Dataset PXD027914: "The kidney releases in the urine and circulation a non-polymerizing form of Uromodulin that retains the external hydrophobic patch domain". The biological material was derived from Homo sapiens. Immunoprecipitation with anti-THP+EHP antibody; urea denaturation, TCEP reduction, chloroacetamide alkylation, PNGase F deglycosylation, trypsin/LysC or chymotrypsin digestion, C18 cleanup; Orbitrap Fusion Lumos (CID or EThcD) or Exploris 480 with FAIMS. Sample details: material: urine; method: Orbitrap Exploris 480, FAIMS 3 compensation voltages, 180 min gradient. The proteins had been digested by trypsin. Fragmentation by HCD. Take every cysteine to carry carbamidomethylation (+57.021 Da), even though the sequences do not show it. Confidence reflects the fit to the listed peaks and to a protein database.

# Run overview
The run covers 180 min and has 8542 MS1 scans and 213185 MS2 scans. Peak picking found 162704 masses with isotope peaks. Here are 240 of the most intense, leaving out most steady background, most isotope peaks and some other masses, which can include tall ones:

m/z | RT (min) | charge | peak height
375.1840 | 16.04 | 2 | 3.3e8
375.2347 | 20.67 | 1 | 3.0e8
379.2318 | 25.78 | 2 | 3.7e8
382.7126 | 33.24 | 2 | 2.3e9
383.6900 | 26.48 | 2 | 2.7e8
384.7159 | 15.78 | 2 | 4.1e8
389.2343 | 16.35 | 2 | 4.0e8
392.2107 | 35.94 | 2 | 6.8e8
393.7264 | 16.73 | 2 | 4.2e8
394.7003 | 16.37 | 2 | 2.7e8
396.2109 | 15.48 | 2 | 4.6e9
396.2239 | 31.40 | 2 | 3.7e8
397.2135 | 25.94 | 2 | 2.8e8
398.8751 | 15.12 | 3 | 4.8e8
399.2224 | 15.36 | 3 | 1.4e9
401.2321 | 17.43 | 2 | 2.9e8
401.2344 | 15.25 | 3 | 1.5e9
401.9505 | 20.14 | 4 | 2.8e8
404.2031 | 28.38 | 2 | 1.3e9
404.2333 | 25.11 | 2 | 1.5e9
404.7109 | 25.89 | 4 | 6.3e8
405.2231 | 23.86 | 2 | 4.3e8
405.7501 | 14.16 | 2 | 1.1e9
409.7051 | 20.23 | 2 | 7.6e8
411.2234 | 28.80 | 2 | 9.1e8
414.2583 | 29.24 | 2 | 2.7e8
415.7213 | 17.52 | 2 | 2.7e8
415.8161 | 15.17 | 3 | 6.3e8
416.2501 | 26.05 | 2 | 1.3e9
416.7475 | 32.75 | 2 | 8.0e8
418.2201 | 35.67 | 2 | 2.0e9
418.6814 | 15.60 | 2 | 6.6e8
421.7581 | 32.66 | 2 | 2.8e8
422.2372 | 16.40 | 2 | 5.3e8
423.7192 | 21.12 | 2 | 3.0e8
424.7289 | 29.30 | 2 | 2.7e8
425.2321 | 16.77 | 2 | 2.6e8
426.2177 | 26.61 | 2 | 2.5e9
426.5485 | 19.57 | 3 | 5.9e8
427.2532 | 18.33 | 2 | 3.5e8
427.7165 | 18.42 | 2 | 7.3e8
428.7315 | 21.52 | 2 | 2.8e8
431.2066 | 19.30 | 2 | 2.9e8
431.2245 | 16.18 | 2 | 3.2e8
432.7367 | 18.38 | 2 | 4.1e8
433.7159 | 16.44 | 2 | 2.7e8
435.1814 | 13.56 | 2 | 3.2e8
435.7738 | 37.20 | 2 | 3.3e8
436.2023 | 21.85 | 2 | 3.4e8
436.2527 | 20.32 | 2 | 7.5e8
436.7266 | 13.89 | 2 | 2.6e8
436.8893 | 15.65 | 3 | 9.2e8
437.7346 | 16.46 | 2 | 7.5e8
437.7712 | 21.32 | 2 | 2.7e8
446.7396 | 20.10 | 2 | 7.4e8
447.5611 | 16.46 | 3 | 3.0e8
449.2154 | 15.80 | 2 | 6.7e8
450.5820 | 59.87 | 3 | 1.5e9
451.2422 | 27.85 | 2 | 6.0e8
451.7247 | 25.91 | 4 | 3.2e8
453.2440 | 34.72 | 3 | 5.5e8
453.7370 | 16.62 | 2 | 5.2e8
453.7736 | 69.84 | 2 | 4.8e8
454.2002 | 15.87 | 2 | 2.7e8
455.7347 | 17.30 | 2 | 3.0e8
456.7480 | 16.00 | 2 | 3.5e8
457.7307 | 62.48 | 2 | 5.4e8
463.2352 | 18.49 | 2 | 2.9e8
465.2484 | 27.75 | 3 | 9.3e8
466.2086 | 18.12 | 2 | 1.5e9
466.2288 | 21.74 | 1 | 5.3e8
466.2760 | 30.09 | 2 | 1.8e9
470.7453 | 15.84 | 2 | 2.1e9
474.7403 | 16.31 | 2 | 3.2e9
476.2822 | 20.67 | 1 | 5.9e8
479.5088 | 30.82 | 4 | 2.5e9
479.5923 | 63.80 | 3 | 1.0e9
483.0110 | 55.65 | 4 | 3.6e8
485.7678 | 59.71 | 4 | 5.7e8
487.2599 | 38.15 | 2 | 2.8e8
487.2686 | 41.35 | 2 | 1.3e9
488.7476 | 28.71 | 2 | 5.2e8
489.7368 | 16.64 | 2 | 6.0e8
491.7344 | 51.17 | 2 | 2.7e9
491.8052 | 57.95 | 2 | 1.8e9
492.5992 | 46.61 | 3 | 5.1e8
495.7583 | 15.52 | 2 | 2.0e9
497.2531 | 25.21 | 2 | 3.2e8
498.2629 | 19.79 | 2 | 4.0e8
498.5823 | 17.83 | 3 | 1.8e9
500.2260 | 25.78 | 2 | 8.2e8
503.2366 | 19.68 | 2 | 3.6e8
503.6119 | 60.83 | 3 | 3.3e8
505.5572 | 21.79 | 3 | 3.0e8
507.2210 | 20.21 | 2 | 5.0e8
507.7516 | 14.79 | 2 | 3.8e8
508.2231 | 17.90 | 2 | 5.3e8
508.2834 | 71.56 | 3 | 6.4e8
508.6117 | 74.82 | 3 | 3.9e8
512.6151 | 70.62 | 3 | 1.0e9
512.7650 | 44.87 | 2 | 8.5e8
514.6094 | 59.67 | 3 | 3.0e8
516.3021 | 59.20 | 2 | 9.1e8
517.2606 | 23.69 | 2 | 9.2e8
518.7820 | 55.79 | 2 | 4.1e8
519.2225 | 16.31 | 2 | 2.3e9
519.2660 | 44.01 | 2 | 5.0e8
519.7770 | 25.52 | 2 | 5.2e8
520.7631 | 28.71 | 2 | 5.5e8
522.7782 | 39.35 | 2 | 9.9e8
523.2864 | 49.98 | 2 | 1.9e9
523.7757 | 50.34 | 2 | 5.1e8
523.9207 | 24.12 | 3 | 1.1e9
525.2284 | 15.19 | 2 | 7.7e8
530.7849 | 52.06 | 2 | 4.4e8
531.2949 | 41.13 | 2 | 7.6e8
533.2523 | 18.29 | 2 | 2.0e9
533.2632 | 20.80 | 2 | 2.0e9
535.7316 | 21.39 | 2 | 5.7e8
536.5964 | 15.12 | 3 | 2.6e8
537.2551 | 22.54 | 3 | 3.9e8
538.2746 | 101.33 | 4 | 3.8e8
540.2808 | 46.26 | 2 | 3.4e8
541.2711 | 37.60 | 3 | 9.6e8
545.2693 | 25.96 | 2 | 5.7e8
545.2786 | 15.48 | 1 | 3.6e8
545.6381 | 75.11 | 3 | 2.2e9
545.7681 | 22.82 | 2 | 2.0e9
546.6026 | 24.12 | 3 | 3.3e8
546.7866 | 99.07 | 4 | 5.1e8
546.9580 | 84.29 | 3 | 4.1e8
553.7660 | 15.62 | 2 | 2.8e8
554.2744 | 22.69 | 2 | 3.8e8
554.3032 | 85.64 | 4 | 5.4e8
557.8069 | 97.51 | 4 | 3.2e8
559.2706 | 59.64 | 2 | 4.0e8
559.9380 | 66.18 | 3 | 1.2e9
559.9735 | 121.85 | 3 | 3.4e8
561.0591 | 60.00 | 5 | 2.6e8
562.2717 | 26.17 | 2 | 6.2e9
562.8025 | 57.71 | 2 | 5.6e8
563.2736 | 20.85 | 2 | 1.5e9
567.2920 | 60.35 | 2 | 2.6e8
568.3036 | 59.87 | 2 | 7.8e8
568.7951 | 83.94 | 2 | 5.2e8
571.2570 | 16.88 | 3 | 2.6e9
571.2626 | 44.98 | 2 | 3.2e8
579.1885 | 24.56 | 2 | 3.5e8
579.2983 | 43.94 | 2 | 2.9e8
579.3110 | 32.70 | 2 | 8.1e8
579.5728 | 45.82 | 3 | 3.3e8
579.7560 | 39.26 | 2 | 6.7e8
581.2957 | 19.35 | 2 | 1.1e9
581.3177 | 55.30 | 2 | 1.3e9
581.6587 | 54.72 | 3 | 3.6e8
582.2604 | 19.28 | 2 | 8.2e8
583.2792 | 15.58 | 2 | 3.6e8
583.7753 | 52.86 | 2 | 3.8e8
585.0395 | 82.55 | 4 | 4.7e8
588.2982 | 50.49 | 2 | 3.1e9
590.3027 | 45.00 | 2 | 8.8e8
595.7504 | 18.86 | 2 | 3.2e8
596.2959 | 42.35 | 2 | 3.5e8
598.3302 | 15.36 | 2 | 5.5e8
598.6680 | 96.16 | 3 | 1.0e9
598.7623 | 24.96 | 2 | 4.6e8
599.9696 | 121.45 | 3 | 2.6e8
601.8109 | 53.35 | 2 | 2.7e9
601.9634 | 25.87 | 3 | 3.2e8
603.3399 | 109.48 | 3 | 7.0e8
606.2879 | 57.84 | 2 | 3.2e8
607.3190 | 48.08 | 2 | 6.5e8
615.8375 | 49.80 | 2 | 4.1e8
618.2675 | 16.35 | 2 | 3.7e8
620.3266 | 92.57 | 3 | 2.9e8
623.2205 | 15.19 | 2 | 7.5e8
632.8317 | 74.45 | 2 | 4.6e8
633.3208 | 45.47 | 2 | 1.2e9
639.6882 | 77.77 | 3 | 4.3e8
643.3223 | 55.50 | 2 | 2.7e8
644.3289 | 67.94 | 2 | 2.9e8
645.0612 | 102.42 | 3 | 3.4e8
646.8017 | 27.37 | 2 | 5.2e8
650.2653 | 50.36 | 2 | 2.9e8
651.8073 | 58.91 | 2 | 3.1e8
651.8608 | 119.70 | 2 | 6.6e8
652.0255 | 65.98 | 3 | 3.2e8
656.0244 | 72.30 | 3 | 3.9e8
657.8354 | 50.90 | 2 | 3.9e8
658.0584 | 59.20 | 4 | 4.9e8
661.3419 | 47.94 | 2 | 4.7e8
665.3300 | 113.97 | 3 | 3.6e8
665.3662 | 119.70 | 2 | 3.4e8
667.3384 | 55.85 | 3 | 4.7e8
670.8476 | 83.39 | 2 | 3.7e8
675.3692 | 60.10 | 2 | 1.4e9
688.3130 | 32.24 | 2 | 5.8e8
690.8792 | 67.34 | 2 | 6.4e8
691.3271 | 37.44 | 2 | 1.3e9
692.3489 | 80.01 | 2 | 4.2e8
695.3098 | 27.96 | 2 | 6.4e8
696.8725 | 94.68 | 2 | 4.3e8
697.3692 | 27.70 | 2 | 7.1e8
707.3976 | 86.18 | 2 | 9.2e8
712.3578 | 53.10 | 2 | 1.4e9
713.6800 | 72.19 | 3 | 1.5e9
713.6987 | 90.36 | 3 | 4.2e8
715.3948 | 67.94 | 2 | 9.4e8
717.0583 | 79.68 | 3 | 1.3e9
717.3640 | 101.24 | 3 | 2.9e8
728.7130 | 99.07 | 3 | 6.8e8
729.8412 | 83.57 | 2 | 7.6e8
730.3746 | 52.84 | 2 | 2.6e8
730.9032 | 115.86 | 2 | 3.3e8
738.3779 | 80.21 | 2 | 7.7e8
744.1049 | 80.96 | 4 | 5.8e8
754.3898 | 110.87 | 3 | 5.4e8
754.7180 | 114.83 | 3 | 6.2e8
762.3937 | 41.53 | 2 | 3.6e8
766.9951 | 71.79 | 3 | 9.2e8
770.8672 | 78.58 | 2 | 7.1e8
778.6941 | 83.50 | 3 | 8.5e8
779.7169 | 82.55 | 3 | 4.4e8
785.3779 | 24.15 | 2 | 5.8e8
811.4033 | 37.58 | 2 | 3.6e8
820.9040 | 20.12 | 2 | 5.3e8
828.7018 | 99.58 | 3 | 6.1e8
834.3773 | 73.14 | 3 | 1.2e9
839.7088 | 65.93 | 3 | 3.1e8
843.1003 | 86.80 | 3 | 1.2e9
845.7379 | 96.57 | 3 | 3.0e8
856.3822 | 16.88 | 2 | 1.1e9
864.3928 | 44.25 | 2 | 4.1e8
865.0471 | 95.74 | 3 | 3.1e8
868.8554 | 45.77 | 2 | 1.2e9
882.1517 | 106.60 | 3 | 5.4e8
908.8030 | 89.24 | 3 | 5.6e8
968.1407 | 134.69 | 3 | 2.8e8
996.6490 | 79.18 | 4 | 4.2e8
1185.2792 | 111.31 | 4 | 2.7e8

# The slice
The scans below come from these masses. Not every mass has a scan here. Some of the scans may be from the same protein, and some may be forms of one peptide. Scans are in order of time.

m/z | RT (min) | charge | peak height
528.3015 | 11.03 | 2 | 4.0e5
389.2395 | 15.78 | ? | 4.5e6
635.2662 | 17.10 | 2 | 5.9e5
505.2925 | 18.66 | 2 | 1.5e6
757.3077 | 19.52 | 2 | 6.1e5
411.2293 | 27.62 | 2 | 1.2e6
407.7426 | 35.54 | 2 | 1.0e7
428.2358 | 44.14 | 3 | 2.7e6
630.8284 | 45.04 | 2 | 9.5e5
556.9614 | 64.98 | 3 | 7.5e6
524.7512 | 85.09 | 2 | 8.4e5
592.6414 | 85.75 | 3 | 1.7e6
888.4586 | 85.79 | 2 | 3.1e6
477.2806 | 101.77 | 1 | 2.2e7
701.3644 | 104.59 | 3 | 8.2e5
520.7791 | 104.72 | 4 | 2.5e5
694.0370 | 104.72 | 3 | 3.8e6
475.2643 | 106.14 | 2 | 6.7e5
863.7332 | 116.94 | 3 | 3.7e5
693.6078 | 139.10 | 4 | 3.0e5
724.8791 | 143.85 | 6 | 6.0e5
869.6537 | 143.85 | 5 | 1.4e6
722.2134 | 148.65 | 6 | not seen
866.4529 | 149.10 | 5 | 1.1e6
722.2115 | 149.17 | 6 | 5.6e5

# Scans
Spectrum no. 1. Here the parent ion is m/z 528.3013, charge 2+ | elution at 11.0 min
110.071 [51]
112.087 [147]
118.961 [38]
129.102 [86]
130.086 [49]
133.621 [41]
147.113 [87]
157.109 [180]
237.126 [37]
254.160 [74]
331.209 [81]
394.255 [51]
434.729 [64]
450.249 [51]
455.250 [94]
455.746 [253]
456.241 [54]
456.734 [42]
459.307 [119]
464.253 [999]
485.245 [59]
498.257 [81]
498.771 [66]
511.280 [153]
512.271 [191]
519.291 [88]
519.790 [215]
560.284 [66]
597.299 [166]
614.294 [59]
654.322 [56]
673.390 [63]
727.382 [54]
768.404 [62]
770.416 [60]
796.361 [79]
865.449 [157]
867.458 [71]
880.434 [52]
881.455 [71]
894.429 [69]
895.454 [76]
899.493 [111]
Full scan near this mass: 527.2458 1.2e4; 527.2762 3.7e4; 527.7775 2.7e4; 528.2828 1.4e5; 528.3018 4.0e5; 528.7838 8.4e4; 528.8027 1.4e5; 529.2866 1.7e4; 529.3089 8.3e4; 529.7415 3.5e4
Marked peaks: 519.79 -> parent-NH3(2+), 597.30 -> b5, 112.09 -> immonium R-NH3, 459.31 -> y4, 899.49 -> y8, 455.25 -> b8(2+), 519.29 -> parent-H2O(2+), 147.11 -> y1, 129.10 -> y1-H2O, 254.16 -> b2, 673.39 -> y6, 654.32 -> b6, 450.25 -> y8(2+), 130.09 -> y1-NH3
Peptide: RPEVDGVRK (99%)
Source protein: Putative hydrolase DDAH2 (DDAH2, O95865)

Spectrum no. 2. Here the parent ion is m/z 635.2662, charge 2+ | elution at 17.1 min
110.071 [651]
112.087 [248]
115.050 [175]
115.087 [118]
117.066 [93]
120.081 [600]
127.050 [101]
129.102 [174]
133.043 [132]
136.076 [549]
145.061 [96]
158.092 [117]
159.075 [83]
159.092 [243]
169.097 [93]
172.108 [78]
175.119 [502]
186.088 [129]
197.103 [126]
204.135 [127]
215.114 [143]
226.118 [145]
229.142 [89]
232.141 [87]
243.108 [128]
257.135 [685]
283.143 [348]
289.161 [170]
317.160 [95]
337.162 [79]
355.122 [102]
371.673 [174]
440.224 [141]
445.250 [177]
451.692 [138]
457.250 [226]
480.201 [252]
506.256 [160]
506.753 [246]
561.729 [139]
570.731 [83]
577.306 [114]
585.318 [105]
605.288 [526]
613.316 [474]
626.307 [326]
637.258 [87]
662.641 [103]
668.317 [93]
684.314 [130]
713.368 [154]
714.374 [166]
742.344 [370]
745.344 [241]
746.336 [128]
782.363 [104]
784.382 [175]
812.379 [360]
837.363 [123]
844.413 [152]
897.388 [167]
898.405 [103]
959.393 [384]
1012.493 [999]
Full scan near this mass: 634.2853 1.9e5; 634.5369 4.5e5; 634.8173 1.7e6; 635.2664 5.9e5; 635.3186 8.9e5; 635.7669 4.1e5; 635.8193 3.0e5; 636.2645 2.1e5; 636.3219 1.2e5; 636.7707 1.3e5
Marked peaks: 110.07 -> immonium H, 120.08 -> immonium F, 136.08 -> immonium Y, 605.29 -> y6, 175.12 -> y1, 959.39 -> y9, 742.34 -> y7, 283.14 -> a2, 480.20 -> y9(2+), 112.09 -> immonium R-NH3, 445.25 -> y5, 371.67 -> y7(2+), 289.16 -> y3, 215.11 -> y2-NH3, 561.73 -> y10(2+), 451.69 -> y8(2+), 133.04 -> immonium C(cam), 158.09 -> y1-NH3, 232.14 -> y2
Peptide: FYGCHCGVGGR (99%)
Source protein: Phospholipase A2, membrane associated (PLA2G2A, P14555)

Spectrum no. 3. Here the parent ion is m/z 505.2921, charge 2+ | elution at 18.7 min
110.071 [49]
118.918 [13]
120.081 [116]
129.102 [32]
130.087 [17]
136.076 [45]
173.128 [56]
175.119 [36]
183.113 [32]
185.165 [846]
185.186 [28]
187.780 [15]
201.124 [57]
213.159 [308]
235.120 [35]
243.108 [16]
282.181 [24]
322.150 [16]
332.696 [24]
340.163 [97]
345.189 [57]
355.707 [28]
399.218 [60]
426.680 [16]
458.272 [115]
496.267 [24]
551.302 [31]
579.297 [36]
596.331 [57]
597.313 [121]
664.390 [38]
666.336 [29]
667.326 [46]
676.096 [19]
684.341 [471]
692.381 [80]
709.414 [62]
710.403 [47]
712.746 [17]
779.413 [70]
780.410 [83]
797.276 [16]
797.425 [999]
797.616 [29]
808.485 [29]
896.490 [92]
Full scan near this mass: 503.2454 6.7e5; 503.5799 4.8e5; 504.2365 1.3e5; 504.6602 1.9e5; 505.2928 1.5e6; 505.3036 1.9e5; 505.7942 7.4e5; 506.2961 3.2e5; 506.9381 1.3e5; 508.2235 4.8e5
Marked peaks: 797.43 -> y7, 185.17 -> a2, 684.34 -> y6, 213.16 -> b2, 597.31 -> y5, 458.27 -> int. LSTR, 340.16 -> y3, 896.49 -> y8, 780.41 -> y7-NH3, 779.41 -> y7-H2O, 399.22 -> y7(2+), 345.19 -> int. STR, 201.12 -> int. LS, 173.13 -> int. LS-CO, 110.07 -> immonium H, 667.33 -> y6-NH3, 579.30 -> y5-H2O, 235.12 -> int. PH, 183.11 -> int. LS-H2O, 666.34 -> y6-H2O, 496.27 -> y4, 322.15 -> y3-H2O, 243.11 -> y2
Peptide: LVLSTRPHS (99%)
Source protein: Putative hydrolase DDAH2 (DDAH2, O95865)

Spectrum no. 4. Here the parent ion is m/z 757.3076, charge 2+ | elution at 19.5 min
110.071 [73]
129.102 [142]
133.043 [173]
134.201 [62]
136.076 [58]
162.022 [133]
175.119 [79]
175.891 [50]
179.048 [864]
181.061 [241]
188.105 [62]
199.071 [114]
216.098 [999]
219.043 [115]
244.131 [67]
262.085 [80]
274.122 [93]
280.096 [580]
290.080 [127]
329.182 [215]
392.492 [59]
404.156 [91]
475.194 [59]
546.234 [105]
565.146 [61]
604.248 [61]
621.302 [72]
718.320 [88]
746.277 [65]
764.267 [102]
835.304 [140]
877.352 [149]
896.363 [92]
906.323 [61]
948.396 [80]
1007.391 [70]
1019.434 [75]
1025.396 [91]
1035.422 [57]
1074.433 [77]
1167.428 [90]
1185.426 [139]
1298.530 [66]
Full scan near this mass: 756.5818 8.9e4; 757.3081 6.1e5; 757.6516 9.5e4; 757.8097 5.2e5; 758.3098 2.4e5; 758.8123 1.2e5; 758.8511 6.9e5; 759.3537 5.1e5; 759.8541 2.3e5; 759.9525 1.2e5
Marked peaks: 216.10 -> b2, 179.05 -> y1, 280.10 -> y2, 329.18 -> b3, 133.04 -> immonium C(cam), 1185.43 -> y10, 290.08 -> int. CE, 199.07 -> b2-NH3, 274.12 -> int. LC, 896.36 -> y8, 404.16 -> y4-H2O, 1025.40 -> y9, 1167.43 -> y10-H2O, 718.32 -> y7-H2O, 262.09 -> y2-H2O, 1074.43 -> b9-H2O, 621.30 -> y6, 1007.39 -> y9-H2O, 244.13 -> int. DK, 1298.53 -> y11, 188.11 -> a2, 475.19 -> y5-H2O
Peptide: SQLCECDKAAATC (99%)
Source protein: Phospholipase A2, membrane associated (PLA2G2A, P14555)

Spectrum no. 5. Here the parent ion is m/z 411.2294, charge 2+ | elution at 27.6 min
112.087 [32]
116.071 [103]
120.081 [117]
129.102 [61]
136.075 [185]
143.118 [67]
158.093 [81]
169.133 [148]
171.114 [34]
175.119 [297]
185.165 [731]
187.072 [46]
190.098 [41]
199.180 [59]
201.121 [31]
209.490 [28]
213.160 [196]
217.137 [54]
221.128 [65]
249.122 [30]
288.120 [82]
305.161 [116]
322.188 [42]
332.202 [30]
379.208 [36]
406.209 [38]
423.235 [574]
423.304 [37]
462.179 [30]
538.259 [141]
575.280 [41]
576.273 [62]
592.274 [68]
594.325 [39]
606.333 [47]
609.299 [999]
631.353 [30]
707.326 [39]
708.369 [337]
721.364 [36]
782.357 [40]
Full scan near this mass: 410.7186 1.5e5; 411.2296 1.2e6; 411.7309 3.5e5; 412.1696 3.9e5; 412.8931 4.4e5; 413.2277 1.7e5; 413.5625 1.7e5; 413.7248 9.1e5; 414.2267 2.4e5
Marked peaks: 609.30 -> y5, 185.17 -> a2, 423.24 -> y3, 708.37 -> y6, 175.12 -> y1, 213.16 -> b2, 538.26 -> y4, 120.08 -> immonium F, 305.16 -> y2-NH3, 288.12 -> int. ADT, 158.09 -> y1-NH3, 592.27 -> y5-NH3, 143.12 -> int. VA-CO, 221.13 -> int. TF-CO, 187.07 -> int. AD, 322.19 -> y2, 406.21 -> y3-NH3, 171.11 -> int. VA, 112.09 -> immonium R-NH3, 249.12 -> int. TF
Peptide: IVADTFR (99%)
Source protein: Putative hydrolase DDAH2 (DDAH2, O95865)

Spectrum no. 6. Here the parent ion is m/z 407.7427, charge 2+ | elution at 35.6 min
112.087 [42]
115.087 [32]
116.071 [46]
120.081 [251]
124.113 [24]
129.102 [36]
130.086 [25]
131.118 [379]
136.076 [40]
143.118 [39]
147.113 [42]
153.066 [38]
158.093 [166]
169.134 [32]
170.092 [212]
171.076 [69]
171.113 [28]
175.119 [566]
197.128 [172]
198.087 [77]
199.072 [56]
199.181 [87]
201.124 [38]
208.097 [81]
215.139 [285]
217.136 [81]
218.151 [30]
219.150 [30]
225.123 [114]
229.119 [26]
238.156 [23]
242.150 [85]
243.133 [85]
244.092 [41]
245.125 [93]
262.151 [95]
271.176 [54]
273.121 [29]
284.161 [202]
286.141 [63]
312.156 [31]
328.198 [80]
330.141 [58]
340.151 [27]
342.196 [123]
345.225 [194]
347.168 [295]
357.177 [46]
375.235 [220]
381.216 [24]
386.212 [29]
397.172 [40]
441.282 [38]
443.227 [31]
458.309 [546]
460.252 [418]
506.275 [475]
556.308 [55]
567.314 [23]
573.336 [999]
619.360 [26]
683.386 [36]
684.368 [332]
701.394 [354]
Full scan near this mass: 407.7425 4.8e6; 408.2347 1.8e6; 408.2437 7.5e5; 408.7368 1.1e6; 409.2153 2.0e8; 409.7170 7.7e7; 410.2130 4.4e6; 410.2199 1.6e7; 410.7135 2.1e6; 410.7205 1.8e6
Marked peaks: 573.34 -> y5, 175.12 -> y1, 458.31 -> y4, 701.39 -> y6, 684.37 -> y6-NH3, 345.23 -> y3, 158.09 -> y1-NH3, 342.20 -> y6-H2O(2+), 225.12 -> b2-NH3, 242.15 -> b2, 328.20 -> y3-NH3, 286.14 -> int. DLG, 556.31 -> y5-NH3, 271.18 -> y2-NH3, 357.18 -> b3, 112.09 -> immonium R-NH3, 244.09 -> int. QD, 143.12 -> int. LG-CO, 441.28 -> y4-NH3, 201.12 -> int. DL-CO, 683.39 -> y6-H2O, 171.11 -> int. LG, 340.15 -> b3-NH3, 229.12 -> int. DL
Peptide: LQDLGLR (99%)
Source protein: Putative hydrolase DDAH2 (DDAH2, O95865)

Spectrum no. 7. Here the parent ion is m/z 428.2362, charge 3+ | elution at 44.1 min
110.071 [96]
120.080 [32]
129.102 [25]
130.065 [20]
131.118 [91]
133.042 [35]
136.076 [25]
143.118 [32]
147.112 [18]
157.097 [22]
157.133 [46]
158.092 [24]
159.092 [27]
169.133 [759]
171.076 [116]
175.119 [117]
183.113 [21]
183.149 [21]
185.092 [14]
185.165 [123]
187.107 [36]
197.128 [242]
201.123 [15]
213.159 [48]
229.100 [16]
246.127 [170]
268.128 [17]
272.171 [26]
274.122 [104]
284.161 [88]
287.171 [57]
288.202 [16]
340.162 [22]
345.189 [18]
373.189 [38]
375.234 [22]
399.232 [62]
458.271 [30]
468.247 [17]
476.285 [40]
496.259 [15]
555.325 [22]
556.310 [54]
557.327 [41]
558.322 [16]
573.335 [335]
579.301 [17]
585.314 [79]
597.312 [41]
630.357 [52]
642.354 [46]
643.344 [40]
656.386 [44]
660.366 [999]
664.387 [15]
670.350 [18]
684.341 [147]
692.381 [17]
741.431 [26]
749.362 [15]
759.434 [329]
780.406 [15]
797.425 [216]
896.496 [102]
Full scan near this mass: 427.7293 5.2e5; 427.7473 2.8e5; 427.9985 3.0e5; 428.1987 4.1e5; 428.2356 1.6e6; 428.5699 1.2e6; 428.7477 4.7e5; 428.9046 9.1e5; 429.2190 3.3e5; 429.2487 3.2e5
Compared with scan 3, the neutral mass is about 273.12 Da heavier. The peaks in common include scan 3's y3, y4, y5, y6, y7 and y8.
Marked peaks: 797.43 -> y7, 246.13 -> a2, 684.34 -> y6, 274.12 -> b2, 896.50 -> y8, 110.07 -> immonium H, 585.31 -> y10(2+), 597.31 -> y5, 133.04 -> immonium C(cam), 340.16 -> y3, 579.30 -> y5-H2O, 780.41 -> y7-NH3, 496.26 -> y4
Peptide: LCLVLSTRPHS (99%)
Source protein: Putative hydrolase DDAH2 (DDAH2, O95865)

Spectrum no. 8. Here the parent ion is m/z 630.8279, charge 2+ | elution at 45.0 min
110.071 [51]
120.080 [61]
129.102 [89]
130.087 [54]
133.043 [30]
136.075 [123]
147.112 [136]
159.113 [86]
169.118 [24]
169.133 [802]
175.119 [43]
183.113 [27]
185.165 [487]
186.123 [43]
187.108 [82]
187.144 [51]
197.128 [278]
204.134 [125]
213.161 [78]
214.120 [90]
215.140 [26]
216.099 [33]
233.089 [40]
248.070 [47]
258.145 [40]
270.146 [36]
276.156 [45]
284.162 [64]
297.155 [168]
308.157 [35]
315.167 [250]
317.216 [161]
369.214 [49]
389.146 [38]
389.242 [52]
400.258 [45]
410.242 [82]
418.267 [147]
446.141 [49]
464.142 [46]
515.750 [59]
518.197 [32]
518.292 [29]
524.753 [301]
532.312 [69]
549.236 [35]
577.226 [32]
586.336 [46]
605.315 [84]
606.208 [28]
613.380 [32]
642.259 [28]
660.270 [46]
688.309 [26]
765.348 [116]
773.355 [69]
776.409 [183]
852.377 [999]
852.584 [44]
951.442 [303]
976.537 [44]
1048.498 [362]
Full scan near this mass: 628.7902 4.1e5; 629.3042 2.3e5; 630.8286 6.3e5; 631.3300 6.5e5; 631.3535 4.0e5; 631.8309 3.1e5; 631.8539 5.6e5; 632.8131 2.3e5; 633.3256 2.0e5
Marked peaks: 852.38 -> y7, 169.13 -> int. VP-CO, 185.17 -> a2, 1048.50 -> y9, 951.44 -> y8, 524.75 -> y9(2+), 197.13 -> int. VP, 147.11 -> y1, 765.35 -> y6, 129.10 -> y1-H2O, 159.11 -> int. VS-CO, 605.32 -> y5, 187.11 -> int. VS, 213.16 -> b2, 284.16 -> int. PVS, 515.75 -> y9-H2O(2+), 130.09 -> y1-NH3, 389.24 -> y3, 248.07 -> int. SC, 660.27 -> int. PVSCSE, 276.16 -> y2, 258.15 -> y2-H2O, 133.04 -> immonium C(cam), 518.29 -> y4
Peptide: LVPVSCSELEK (99%)
Source protein: Putative hydrolase DDAH2 (DDAH2, O95865)

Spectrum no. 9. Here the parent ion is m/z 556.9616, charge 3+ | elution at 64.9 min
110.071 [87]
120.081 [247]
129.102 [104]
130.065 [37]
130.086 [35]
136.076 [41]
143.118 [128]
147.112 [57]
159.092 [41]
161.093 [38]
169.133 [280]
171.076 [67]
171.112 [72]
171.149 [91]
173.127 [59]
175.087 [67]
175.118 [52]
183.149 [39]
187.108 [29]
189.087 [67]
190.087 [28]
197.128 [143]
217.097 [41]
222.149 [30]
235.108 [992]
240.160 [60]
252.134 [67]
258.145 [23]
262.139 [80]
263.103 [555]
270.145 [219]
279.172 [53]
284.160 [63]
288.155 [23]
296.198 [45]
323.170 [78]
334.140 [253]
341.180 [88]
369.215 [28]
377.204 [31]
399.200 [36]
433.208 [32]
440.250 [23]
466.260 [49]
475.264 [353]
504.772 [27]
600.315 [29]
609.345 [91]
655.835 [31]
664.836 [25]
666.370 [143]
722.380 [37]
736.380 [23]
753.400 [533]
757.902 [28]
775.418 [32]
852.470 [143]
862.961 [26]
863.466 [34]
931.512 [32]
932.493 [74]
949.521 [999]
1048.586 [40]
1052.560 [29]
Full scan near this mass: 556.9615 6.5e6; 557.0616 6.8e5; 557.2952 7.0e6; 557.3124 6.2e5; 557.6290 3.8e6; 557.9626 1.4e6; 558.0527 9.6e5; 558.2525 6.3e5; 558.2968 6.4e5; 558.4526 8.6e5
Marked peaks: 949.52 -> y9, 235.11 -> a2, 263.10 -> b2, 753.40 -> y7, 475.26 -> y9(2+), 169.13 -> int. VP-CO, 334.14 -> b3, 120.08 -> immonium F, 270.15 -> int. VST-H2O, 852.47 -> y8, 666.37 -> y6, 197.13 -> int. VP, 143.12 -> int. AV-CO, 609.35 -> y5, 341.18 -> int. PVSG, 110.07 -> immonium H, 932.49 -> y9-NH3, 171.11 -> int. AV, 171.08 -> int. ST-H2O, 189.09 -> int. ST, 284.16 -> int. PVS, 175.12 -> y1, 466.26 -> y9-H2O(2+), 296.20 -> int. VPV, 1048.59 -> y10, 161.09 -> int. ST-CO, 931.51 -> y9-H2O, 433.21 -> b4, 377.20 -> y7(2+), 187.11 -> int. VS, 288.16 -> int. VST, 258.15 -> int. AVS, 736.38 -> y7-NH3
Peptide: DFAVSTVPVSGPSHLR (99%)
Source protein: Putative hydrolase DDAH2 (DDAH2, O95865)

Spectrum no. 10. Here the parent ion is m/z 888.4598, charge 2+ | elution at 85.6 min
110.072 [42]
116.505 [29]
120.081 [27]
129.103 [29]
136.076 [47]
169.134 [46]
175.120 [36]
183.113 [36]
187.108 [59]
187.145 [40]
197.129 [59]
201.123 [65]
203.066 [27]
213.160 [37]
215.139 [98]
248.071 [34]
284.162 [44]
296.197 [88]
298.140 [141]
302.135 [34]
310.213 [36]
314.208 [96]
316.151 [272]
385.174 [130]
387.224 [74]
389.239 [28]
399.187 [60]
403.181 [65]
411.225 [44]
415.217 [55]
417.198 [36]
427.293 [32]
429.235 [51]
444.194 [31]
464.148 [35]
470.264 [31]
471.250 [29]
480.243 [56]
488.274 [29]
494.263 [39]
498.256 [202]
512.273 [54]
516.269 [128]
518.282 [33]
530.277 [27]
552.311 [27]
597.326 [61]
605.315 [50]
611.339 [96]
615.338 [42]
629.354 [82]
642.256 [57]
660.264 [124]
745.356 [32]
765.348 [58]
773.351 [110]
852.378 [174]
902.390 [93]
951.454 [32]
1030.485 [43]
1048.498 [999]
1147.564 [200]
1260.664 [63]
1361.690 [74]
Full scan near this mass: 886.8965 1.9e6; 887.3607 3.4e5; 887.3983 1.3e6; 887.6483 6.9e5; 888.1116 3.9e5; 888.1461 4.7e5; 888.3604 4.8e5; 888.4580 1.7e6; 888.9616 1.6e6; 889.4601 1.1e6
Against scan 8, the neutral mass is about 515.26 Da heavier. Shared peaks include that scan's y3, y4, y5, y6, y7, y8 and y9.
Marked peaks: 1048.50 -> y9, 316.15 -> b3, 498.26 -> b5-H2O, 1147.56 -> y10, 852.38 -> y7, 298.14 -> b3-H2O, 516.27 -> b5, 660.26 -> int. PVSCSE, 215.14 -> int. TL, 314.21 -> int. VTL, 611.34 -> b6-H2O, 296.20 -> int. VPV, 629.35 -> b6, 1361.69 -> y12, 387.22 -> a4, 403.18 -> int. SDVT, 201.12 -> b2, 1260.66 -> y11, 197.13 -> int. VP, 187.11 -> int. VS, 765.35 -> y6, 415.22 -> b4, 429.24 -> int. DVTL, 605.32 -> y5, 169.13 -> int. VP-CO, 284.16 -> int. PVS, 1030.49 -> y9-H2O, 187.15 -> int. TL-CO, 213.16 -> int. LV, 183.11 -> b2-H2O, 310.21 -> int. LVP, 464.15 -> int. SCSE, 248.07 -> int. SC, 302.14 -> int. SDV, 518.28 -> y4, 951.45 -> y8, 444.19 -> int. PVSC, 488.27 -> a5, 129.10 -> y1-H2O, 389.24 -> y3, 203.07 -> int. SD
Peptide: LSDVTLVPVSCSELEK (99%)
Source protein: Putative hydrolase DDAH2 (DDAH2, O95865)

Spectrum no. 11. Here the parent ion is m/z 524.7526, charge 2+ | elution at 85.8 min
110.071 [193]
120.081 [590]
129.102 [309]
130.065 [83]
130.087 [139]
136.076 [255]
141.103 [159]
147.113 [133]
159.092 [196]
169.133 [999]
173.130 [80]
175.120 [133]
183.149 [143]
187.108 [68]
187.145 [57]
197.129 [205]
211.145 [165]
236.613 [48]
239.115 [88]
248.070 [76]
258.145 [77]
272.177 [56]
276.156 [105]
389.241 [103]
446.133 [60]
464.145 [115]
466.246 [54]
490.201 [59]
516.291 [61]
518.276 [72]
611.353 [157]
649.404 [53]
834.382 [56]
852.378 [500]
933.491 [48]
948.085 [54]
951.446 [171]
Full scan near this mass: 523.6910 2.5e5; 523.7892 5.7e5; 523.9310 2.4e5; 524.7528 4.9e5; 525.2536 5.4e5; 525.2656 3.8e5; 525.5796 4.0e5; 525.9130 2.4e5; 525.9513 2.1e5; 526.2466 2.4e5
Relative to scan 8, this peptide measures about 212.15 Da lighter. Shared peaks include that scan's y1, y2, y3, y7 and y8.
Marked peaks: 169.13 -> a2, 852.38 -> y7, 129.10 -> y1-H2O, 197.13 -> b2, 951.45 -> y8, 130.09 -> y1-NH3, 147.11 -> y1, 464.15 -> int. SCSE, 276.16 -> y2, 389.24 -> y3, 258.15 -> y2-H2O, 248.07 -> int. SC, 187.11 -> int. VS, 490.20 -> int. CSEL
Peptide: PVSCSELEK (99%)
Source protein: Putative hydrolase DDAH2 (DDAH2, O95865)

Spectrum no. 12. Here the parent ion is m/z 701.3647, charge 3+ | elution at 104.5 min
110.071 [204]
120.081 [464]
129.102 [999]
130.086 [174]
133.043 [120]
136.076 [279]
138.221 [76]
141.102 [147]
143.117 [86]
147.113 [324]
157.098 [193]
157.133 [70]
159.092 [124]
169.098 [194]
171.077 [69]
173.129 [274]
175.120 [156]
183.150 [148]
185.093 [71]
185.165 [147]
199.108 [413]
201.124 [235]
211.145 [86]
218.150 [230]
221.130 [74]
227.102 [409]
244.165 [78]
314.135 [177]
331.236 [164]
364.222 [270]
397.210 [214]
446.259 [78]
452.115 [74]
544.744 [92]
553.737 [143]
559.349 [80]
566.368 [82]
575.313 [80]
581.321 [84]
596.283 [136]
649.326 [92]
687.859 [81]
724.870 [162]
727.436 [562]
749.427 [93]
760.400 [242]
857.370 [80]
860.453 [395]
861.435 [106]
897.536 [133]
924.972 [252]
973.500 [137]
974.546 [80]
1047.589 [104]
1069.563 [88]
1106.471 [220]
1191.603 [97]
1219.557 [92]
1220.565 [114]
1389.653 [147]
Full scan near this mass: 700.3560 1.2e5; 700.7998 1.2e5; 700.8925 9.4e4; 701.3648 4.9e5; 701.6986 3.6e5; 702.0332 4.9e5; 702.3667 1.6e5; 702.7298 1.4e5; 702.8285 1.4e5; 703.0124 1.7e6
Marked peaks: 129.10 -> a2, 727.44 -> y7, 199.11 -> int. PE-CO, 227.10 -> int. PE, 860.45 -> y19(2+), 147.11 -> y1, 364.22 -> y7(2+), 924.97 -> y20(2+), 760.40 -> y17(2+), 201.12 -> y2-NH3, 218.15 -> y2, 397.21 -> int. PALD, 169.10 -> int. PA, 157.10 -> b2, 314.14 -> int. PES, 130.09 -> y1-NH3, 331.24 -> y3, 724.87 -> y16(2+), 183.15 -> int. LP-CO, 141.10 -> int. PA-CO, 973.50 -> y21(2+), 897.54 -> y9, 211.15 -> int. LP, 559.35 -> y5, 446.26 -> y4
Peptide: GVPESLASGEGAGAGLPALDLAK with a sodium ion in place of a proton (+21.982 Da); the site is not settled (90%)
Source protein: Putative hydrolase DDAH2 (DDAH2, O95865)

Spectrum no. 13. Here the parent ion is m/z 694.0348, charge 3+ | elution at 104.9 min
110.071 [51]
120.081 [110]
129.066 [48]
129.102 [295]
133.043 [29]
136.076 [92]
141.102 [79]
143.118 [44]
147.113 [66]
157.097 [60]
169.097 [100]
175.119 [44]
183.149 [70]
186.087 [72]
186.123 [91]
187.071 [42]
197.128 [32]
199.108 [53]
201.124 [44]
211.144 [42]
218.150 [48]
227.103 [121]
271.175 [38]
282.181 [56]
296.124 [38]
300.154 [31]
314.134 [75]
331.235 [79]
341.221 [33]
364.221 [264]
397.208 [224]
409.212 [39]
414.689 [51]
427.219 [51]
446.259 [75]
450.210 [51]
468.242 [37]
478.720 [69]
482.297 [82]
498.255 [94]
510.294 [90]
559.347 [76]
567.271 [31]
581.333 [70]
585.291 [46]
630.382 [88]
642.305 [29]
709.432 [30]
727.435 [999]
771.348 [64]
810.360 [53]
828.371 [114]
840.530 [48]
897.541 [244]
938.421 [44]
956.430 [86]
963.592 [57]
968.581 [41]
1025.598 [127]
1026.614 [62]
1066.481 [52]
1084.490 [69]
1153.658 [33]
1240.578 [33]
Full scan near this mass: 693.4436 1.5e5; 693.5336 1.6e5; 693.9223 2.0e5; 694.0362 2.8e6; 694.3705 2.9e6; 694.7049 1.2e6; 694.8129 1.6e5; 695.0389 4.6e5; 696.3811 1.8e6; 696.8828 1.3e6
Relative to scan 12, the neutral mass is about 21.99 Da lighter. The peaks in common include that scan's y1, y2, y3, y4, y5, y7, y7(2+) and y9.
Marked peaks: 727.44 -> y7, 129.10 -> a2, 364.22 -> y7(2+), 897.54 -> y9, 397.21 -> int. PALD, 1025.60 -> y11, 227.10 -> int. PE, 169.10 -> int. PA, 498.26 -> int. PESLA, 510.29 -> int. PALDL, 630.38 -> y6, 331.24 -> y3, 141.10 -> int. PA-CO, 559.35 -> y5, 446.26 -> y4, 314.13 -> int. PES, 186.09 -> int. GAG, 183.15 -> int. LP-CO, 581.33 -> int. PALDLA, 147.11 -> y1, 157.10 -> b2, 282.18 -> int. LPA, 199.11 -> int. PE-CO, 427.22 -> int. PESL, 218.15 -> y2, 129.07 -> int. GA, 585.29 -> int. PESLAS, 201.12 -> y2-NH3, 211.14 -> int. LP, 187.07 -> int. GE, 968.58 -> y10, 296.12 -> int. PES-H2O, 1240.58 -> b15, 1153.66 -> y13, 197.13 -> int. VP, 300.15 -> int. ALD
Peptide: GVPESLASGEGAGAGLPALDLAK (99%)
Source protein: Putative hydrolase DDAH2 (DDAH2, O95865)

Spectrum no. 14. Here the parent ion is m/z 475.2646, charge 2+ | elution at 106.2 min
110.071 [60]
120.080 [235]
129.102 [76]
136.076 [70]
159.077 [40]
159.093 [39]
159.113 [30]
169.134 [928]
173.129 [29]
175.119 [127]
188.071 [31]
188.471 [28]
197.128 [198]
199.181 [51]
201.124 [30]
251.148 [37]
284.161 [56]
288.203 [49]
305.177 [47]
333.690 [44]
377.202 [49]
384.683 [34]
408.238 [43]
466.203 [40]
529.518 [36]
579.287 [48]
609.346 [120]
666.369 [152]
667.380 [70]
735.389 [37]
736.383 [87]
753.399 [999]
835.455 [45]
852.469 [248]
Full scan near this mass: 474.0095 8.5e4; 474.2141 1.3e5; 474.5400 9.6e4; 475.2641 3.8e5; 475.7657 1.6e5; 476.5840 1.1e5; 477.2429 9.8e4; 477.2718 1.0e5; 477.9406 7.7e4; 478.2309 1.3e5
Against scan 9, the neutral mass is about 719.35 Da lighter. Recurring here: that scan's y1, y5, y6, y7, y7(2+) and y8.
Marked peaks: 753.40 -> y7, 169.13 -> a2, 852.47 -> y8, 197.13 -> b2, 666.37 -> y6, 175.12 -> y1, 609.35 -> y5, 110.07 -> immonium H, 284.16 -> b3, 377.20 -> y7(2+), 288.20 -> y2, 305.18 -> y5(2+), 333.69 -> y6(2+), 408.24 -> y3-NH3, 735.39 -> y7-H2O
Peptide: PVSGPSHLR (99%)
Source protein: Putative hydrolase DDAH2 (DDAH2, O95865)

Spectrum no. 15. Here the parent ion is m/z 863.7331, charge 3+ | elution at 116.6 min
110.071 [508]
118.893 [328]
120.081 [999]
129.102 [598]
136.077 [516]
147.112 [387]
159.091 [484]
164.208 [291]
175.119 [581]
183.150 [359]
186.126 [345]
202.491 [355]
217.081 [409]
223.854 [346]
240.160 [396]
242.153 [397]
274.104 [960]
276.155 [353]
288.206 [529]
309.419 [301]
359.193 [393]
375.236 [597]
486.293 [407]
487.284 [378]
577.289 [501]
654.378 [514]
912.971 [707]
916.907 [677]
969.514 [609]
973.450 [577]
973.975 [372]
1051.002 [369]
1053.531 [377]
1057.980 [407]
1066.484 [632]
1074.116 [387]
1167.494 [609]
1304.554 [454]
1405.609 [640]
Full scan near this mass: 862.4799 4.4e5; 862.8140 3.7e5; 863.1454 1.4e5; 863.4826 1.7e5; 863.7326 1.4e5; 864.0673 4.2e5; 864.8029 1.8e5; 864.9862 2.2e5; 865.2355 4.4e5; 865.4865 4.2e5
Marked peaks: 274.10 -> b3, 916.91 -> y16(2+), 1405.61 -> y12, 1066.48 -> y18(2+), 1167.49 -> y10, 375.24 -> y3, 175.12 -> y1, 973.45 -> y17(2+), 110.07 -> immonium H, 159.09 -> immonium W, 1304.55 -> y11, 217.08 -> b2, 1057.98 -> y18-NH3(2+), 242.15 -> int. LQ
Peptide: TDGLAWLGELQTHSWSN(+0.98)DSDTVR (85%) or something unlisted (15%)
Source protein: Antigen-presenting glycoprotein CD1d (CD1D, P15813)

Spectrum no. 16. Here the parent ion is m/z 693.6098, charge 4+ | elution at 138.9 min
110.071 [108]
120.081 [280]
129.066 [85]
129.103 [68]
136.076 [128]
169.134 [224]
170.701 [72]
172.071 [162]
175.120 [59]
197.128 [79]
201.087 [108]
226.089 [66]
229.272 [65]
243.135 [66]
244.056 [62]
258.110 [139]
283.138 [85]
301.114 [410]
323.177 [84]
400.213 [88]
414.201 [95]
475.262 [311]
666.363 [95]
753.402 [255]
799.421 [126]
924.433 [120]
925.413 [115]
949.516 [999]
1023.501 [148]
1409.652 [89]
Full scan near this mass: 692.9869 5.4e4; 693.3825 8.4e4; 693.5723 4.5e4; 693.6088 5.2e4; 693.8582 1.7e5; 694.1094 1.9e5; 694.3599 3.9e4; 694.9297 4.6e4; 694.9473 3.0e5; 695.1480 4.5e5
Marked peaks: 949.52 -> y9, 301.11 -> b3, 475.26 -> y9(2+), 120.08 -> immonium F, 753.40 -> y7, 169.13 -> int. VP-CO, 172.07 -> b2, 110.07 -> immonium H, 201.09 -> int. AE, 414.20 -> b4, 666.36 -> y6, 197.13 -> int. VP, 243.14 -> int. EI, 175.12 -> y1
Peptide: (+43.01)-GAEIVADTFRDFAVSTVPVSGPSHLR (40%) or something unlisted (60%)
Source protein: Putative hydrolase DDAH2 (DDAH2, O95865), if the peptide is right

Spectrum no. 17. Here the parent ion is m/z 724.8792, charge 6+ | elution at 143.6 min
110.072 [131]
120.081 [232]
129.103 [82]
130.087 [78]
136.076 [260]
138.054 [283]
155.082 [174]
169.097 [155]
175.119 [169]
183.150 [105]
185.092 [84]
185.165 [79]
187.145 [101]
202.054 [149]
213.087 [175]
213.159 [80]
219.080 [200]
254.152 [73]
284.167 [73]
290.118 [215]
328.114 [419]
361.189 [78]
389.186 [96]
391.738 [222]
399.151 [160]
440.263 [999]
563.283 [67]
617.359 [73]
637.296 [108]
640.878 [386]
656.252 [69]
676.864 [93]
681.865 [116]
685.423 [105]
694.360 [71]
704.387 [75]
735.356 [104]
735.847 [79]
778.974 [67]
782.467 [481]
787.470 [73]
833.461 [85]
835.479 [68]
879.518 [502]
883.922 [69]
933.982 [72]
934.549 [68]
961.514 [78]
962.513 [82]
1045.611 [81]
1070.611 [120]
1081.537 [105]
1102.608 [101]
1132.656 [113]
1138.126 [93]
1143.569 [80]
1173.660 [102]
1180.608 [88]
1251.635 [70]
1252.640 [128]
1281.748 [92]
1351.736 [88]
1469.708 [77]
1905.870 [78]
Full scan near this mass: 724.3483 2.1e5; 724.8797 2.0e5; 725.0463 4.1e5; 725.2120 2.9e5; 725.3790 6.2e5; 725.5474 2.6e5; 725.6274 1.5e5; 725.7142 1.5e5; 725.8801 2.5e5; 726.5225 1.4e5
Marked peaks: 440.26 -> y7(2+), 879.52 -> y7, 782.47 -> y6, 328.11 -> int. PDD, 136.08 -> immonium Y, 120.08 -> immonium F, 391.74 -> y6(2+), 290.12 -> b3, 219.08 -> b2, 213.09 -> int. PD, 155.08 -> b2-CH4SO, 175.12 -> y1, 399.15 -> int. PDDA, 110.07 -> immonium H, 1132.66 -> y10, 637.30 -> b12(2+), 685.42 -> y5, 735.36 -> b14-H2O(2+), 1173.66 -> y21(2+), 1102.61 -> y19(2+), 389.19 -> b4, 1138.13 -> y20(2+), 185.09 -> int. PD-CO, 213.16 -> int. VL, 185.17 -> int. VL-CO, 361.19 -> a4, 1469.71 -> b14-H2O
Peptide: AM(+15.99)AVLTDHPYASLTLPDDAAADCLFLRPGLPGVPPFLLHR (90%)
Source protein: Putative hydrolase DDAH2 (DDAH2, O95865)

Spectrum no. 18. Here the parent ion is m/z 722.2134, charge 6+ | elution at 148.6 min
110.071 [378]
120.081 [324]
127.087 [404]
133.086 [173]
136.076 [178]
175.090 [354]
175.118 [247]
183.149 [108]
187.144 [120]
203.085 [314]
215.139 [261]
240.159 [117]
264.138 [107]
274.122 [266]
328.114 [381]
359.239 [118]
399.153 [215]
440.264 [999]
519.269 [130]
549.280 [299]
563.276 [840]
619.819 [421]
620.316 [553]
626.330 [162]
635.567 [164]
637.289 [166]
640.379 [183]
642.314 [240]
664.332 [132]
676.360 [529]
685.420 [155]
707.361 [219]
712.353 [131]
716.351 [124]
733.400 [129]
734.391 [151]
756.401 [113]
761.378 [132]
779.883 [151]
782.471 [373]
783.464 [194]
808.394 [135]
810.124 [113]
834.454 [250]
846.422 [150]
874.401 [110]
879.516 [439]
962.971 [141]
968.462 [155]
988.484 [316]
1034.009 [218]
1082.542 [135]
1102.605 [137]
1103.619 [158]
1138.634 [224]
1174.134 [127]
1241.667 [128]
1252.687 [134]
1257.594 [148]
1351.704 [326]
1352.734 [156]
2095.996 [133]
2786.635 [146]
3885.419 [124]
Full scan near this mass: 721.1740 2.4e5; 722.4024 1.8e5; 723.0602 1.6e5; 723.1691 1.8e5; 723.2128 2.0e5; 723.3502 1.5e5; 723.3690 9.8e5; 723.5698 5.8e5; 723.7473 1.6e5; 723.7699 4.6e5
Relative to scan 17, this peptide measures about 15.99 Da lighter. Shared peaks include scan 17's y1, y5, y6, y7, y7(2+) and y19(2+). Shifted by that mass: that scan's b2 to 203.09, b3 to 274.12.
Marked peaks: 440.26 -> y7(2+), 879.52 -> y7, 328.11 -> int. PDD, 110.07 -> immonium H, 782.47 -> y6, 175.09 -> a2, 120.08 -> immonium F, 203.09 -> b2, 274.12 -> b3, 175.12 -> y1, 399.15 -> int. PDDA, 136.08 -> immonium Y, 685.42 -> y5, 1257.59 -> b12, 1102.61 -> y19(2+)
Peptide: AMAVLTDHPYASLTLPDDAAADCLFLRPGLPGVPPFLLHR (60%) or something unlisted (40%)
Source protein: Putative hydrolase DDAH2 (DDAH2, O95865), if the peptide is right

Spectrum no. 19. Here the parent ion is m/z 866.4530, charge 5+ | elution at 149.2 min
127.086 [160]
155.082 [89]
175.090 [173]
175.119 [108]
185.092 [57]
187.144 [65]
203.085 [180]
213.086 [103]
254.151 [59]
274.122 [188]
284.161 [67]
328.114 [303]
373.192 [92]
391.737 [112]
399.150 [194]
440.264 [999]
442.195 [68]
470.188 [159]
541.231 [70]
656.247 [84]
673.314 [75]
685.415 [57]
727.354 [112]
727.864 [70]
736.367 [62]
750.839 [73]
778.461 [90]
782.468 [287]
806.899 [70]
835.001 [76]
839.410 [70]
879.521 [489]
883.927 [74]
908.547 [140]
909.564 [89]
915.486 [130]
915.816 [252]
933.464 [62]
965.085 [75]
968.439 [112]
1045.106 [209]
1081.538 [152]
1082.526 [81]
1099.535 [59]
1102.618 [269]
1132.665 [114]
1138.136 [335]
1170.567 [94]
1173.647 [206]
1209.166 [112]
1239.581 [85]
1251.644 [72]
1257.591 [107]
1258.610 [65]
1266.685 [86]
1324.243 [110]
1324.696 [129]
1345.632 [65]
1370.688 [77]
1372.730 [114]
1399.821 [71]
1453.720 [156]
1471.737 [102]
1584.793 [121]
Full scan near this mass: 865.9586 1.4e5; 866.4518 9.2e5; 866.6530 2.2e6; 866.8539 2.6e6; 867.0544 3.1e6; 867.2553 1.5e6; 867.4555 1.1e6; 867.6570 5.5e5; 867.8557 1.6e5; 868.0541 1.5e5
Against scan 17, the neutral mass is about 16.00 Da lighter. Shared peaks include scan 17's y6, y6(2+), y7, y7(2+), y10, y19(2+), y20(2+) and y21(2+). Shifted by that mass: scan 17's b3 to 274.12, b4 to 373.19.
Marked peaks: 440.26 -> y7(2+), 879.52 -> y7, 1138.14 -> y20(2+), 328.11 -> int. PDD, 782.47 -> y6, 1102.62 -> y19(2+), 915.82 -> y25(3+)+i, 1045.11 -> y18(2+), 1173.65 -> y21(2+), 399.15 -> int. PDDA, 274.12 -> b3, 203.09 -> b2, 175.09 -> a2, 127.09 -> int. PG-CO, 470.19 -> int. PDDAA, 1453.72 -> b14-H2O, 908.55 -> y16(2+), 915.49 -> y25(3+), 1584.79 -> b15, 1372.73 -> y25(2+), 1132.67 -> y10, 727.35 -> b14-H2O(2+), 1209.17 -> y22(2+), 391.74 -> y6(2+), 175.12 -> y1, 1257.59 -> b12, 213.09 -> int. PD, 1471.74 -> b14, 1170.57 -> b11, 373.19 -> b4, 778.46 -> y14(2+), 155.08 -> int. PG, 1266.69 -> y23(2+), 1239.58 -> b12-H2O, 1370.69 -> b13, 835.00 -> y15(2+), 965.09 -> y17(2+), 1399.82 -> y13, 839.41 -> b8, 736.37 -> b14(2+), 254.15 -> int. PGV, 1099.54 -> b10, 185.09 -> int. PD-CO, 685.42 -> y5
Peptide: AMAVLTDHPYASLTLPDDAAADCLFLRPGLPGVPPFLLHR (99%)
Source protein: Putative hydrolase DDAH2 (DDAH2, O95865)

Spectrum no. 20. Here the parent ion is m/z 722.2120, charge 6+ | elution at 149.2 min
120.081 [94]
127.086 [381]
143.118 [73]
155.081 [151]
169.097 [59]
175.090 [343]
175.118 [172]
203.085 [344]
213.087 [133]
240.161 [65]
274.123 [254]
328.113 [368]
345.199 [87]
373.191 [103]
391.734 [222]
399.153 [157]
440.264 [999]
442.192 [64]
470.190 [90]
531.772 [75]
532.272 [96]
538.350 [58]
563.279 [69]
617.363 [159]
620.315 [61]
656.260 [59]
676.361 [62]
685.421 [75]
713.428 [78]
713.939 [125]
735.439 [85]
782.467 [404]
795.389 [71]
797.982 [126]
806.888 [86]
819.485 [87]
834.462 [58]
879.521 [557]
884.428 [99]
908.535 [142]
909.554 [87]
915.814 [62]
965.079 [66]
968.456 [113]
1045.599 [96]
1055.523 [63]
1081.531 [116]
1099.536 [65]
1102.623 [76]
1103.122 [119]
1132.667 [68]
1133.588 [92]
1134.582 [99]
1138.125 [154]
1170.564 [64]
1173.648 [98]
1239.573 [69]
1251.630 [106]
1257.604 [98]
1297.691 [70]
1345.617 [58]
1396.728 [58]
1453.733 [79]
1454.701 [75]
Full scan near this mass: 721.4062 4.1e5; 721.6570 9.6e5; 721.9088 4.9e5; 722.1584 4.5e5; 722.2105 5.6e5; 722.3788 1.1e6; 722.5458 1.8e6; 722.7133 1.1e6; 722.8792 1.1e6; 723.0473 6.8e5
The same neutral mass as scan 19, at another charge and at about the same time. Recurring here: scan 19's y7, y7(2+), y10, y16(2+), y17(2+), y19(2+), y20(2+) and y21(2+).
Marked peaks: 440.26 -> y7(2+), 879.52 -> y7, 782.47 -> y6, 127.09 -> int. PG-CO, 328.11 -> int. PDD, 203.09 -> b2, 175.09 -> a2, 274.12 -> b3, 391.73 -> y6(2+), 175.12 -> y1, 399.15 -> int. PDDA, 1138.13 -> y20(2+), 155.08 -> int. PG, 908.54 -> y16(2+), 213.09 -> int. PD, 1103.12 -> y19(2+)+i, 1081.53 -> b10-H2O, 373.19 -> b4, 1257.60 -> b12, 1173.65 -> y21(2+), 120.08 -> immonium F, 470.19 -> int. PDDAA, 345.20 -> a4, 1453.73 -> b14-H2O, 1102.62 -> y19(2+), 685.42 -> y5, 1239.57 -> b12-H2O, 1132.67 -> y10, 965.08 -> y17(2+), 1099.54 -> b10, 1170.56 -> b11, 538.35 -> y4
Peptide: AMAVLTDHPYASLTLPDDAAADCLFLRPGLPGVPPFLLHR (90%)
Source protein: Putative hydrolase DDAH2 (DDAH2, O95865)

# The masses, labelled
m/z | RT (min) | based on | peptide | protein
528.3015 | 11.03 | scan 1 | RPEVDGVRK | DDAH2
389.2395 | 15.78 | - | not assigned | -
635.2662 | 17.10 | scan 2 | FYGCHCGVGGR | PLA2G2A
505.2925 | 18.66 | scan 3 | LVLSTRPHS | DDAH2
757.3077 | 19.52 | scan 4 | SQLCECDKAAATC | PLA2G2A
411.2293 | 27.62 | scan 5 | IVADTFR | DDAH2
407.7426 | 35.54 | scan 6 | LQDLGLR | DDAH2
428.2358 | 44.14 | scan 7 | LCLVLSTRPHS | DDAH2
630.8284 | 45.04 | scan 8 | LVPVSCSELEK | DDAH2
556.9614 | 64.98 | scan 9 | DFAVSTVPVSGPSHLR | DDAH2
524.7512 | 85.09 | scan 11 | PVSCSELEK | DDAH2
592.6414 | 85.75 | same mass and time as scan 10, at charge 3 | LSDVTLVPVSCSELEK | DDAH2
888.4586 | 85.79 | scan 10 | LSDVTLVPVSCSELEK | DDAH2
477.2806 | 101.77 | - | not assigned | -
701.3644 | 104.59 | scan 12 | GVPESLASGEGAGAGLPALDLAK and a sodium ion in place of a proton (+21.982 Da), position not fixed by the fragments | DDAH2
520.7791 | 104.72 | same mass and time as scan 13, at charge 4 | GVPESLASGEGAGAGLPALDLAK | DDAH2
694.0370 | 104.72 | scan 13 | GVPESLASGEGAGAGLPALDLAK | DDAH2
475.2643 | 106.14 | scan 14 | PVSGPSHLR | DDAH2
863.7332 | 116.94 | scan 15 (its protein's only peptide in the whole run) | TDGLAWLGELQTHSWSN(+0.98)DSDTVR | CD1D (rests on one peptide)
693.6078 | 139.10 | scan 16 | (+43.01)-GAEIVADTFRDFAVSTVPVSGPSHLR (only a guess) | DDAH2, if the peptide is right
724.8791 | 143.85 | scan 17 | AM(+15.99)AVLTDHPYASLTLPDDAAADCLFLRPGLPGVPPFLLHR | DDAH2
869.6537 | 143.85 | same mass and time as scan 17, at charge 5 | AM(+15.99)AVLTDHPYASLTLPDDAAADCLFLRPGLPGVPPFLLHR | DDAH2
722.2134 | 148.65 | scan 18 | AMAVLTDHPYASLTLPDDAAADCLFLRPGLPGVPPFLLHR (uncertain) | DDAH2, if the peptide is right
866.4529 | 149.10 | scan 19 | AMAVLTDHPYASLTLPDDAAADCLFLRPGLPGVPPFLLHR | DDAH2
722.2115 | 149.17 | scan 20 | AMAVLTDHPYASLTLPDDAAADCLFLRPGLPGVPPFLLHR | DDAH2

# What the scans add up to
- Scans 1, 3, 5, 6, 7, 8, 9, 10, 11, 12, 13, 14, 17, 19 and 20: 12 peptides of Putative hydrolase DDAH2 (DDAH2, O95865). These scans cover residues 18-40, 97-105, 107-113, 151-173, 198-237, 252-267 and 275-285 of its 285 residues. Scans 16 and 18 may belong here too.
- Scans 2 and 4: 2 peptides of Phospholipase A2, membrane associated (PLA2G2A, P14555). These scans cover residues 43-53 and 105-117 of its 144 residues.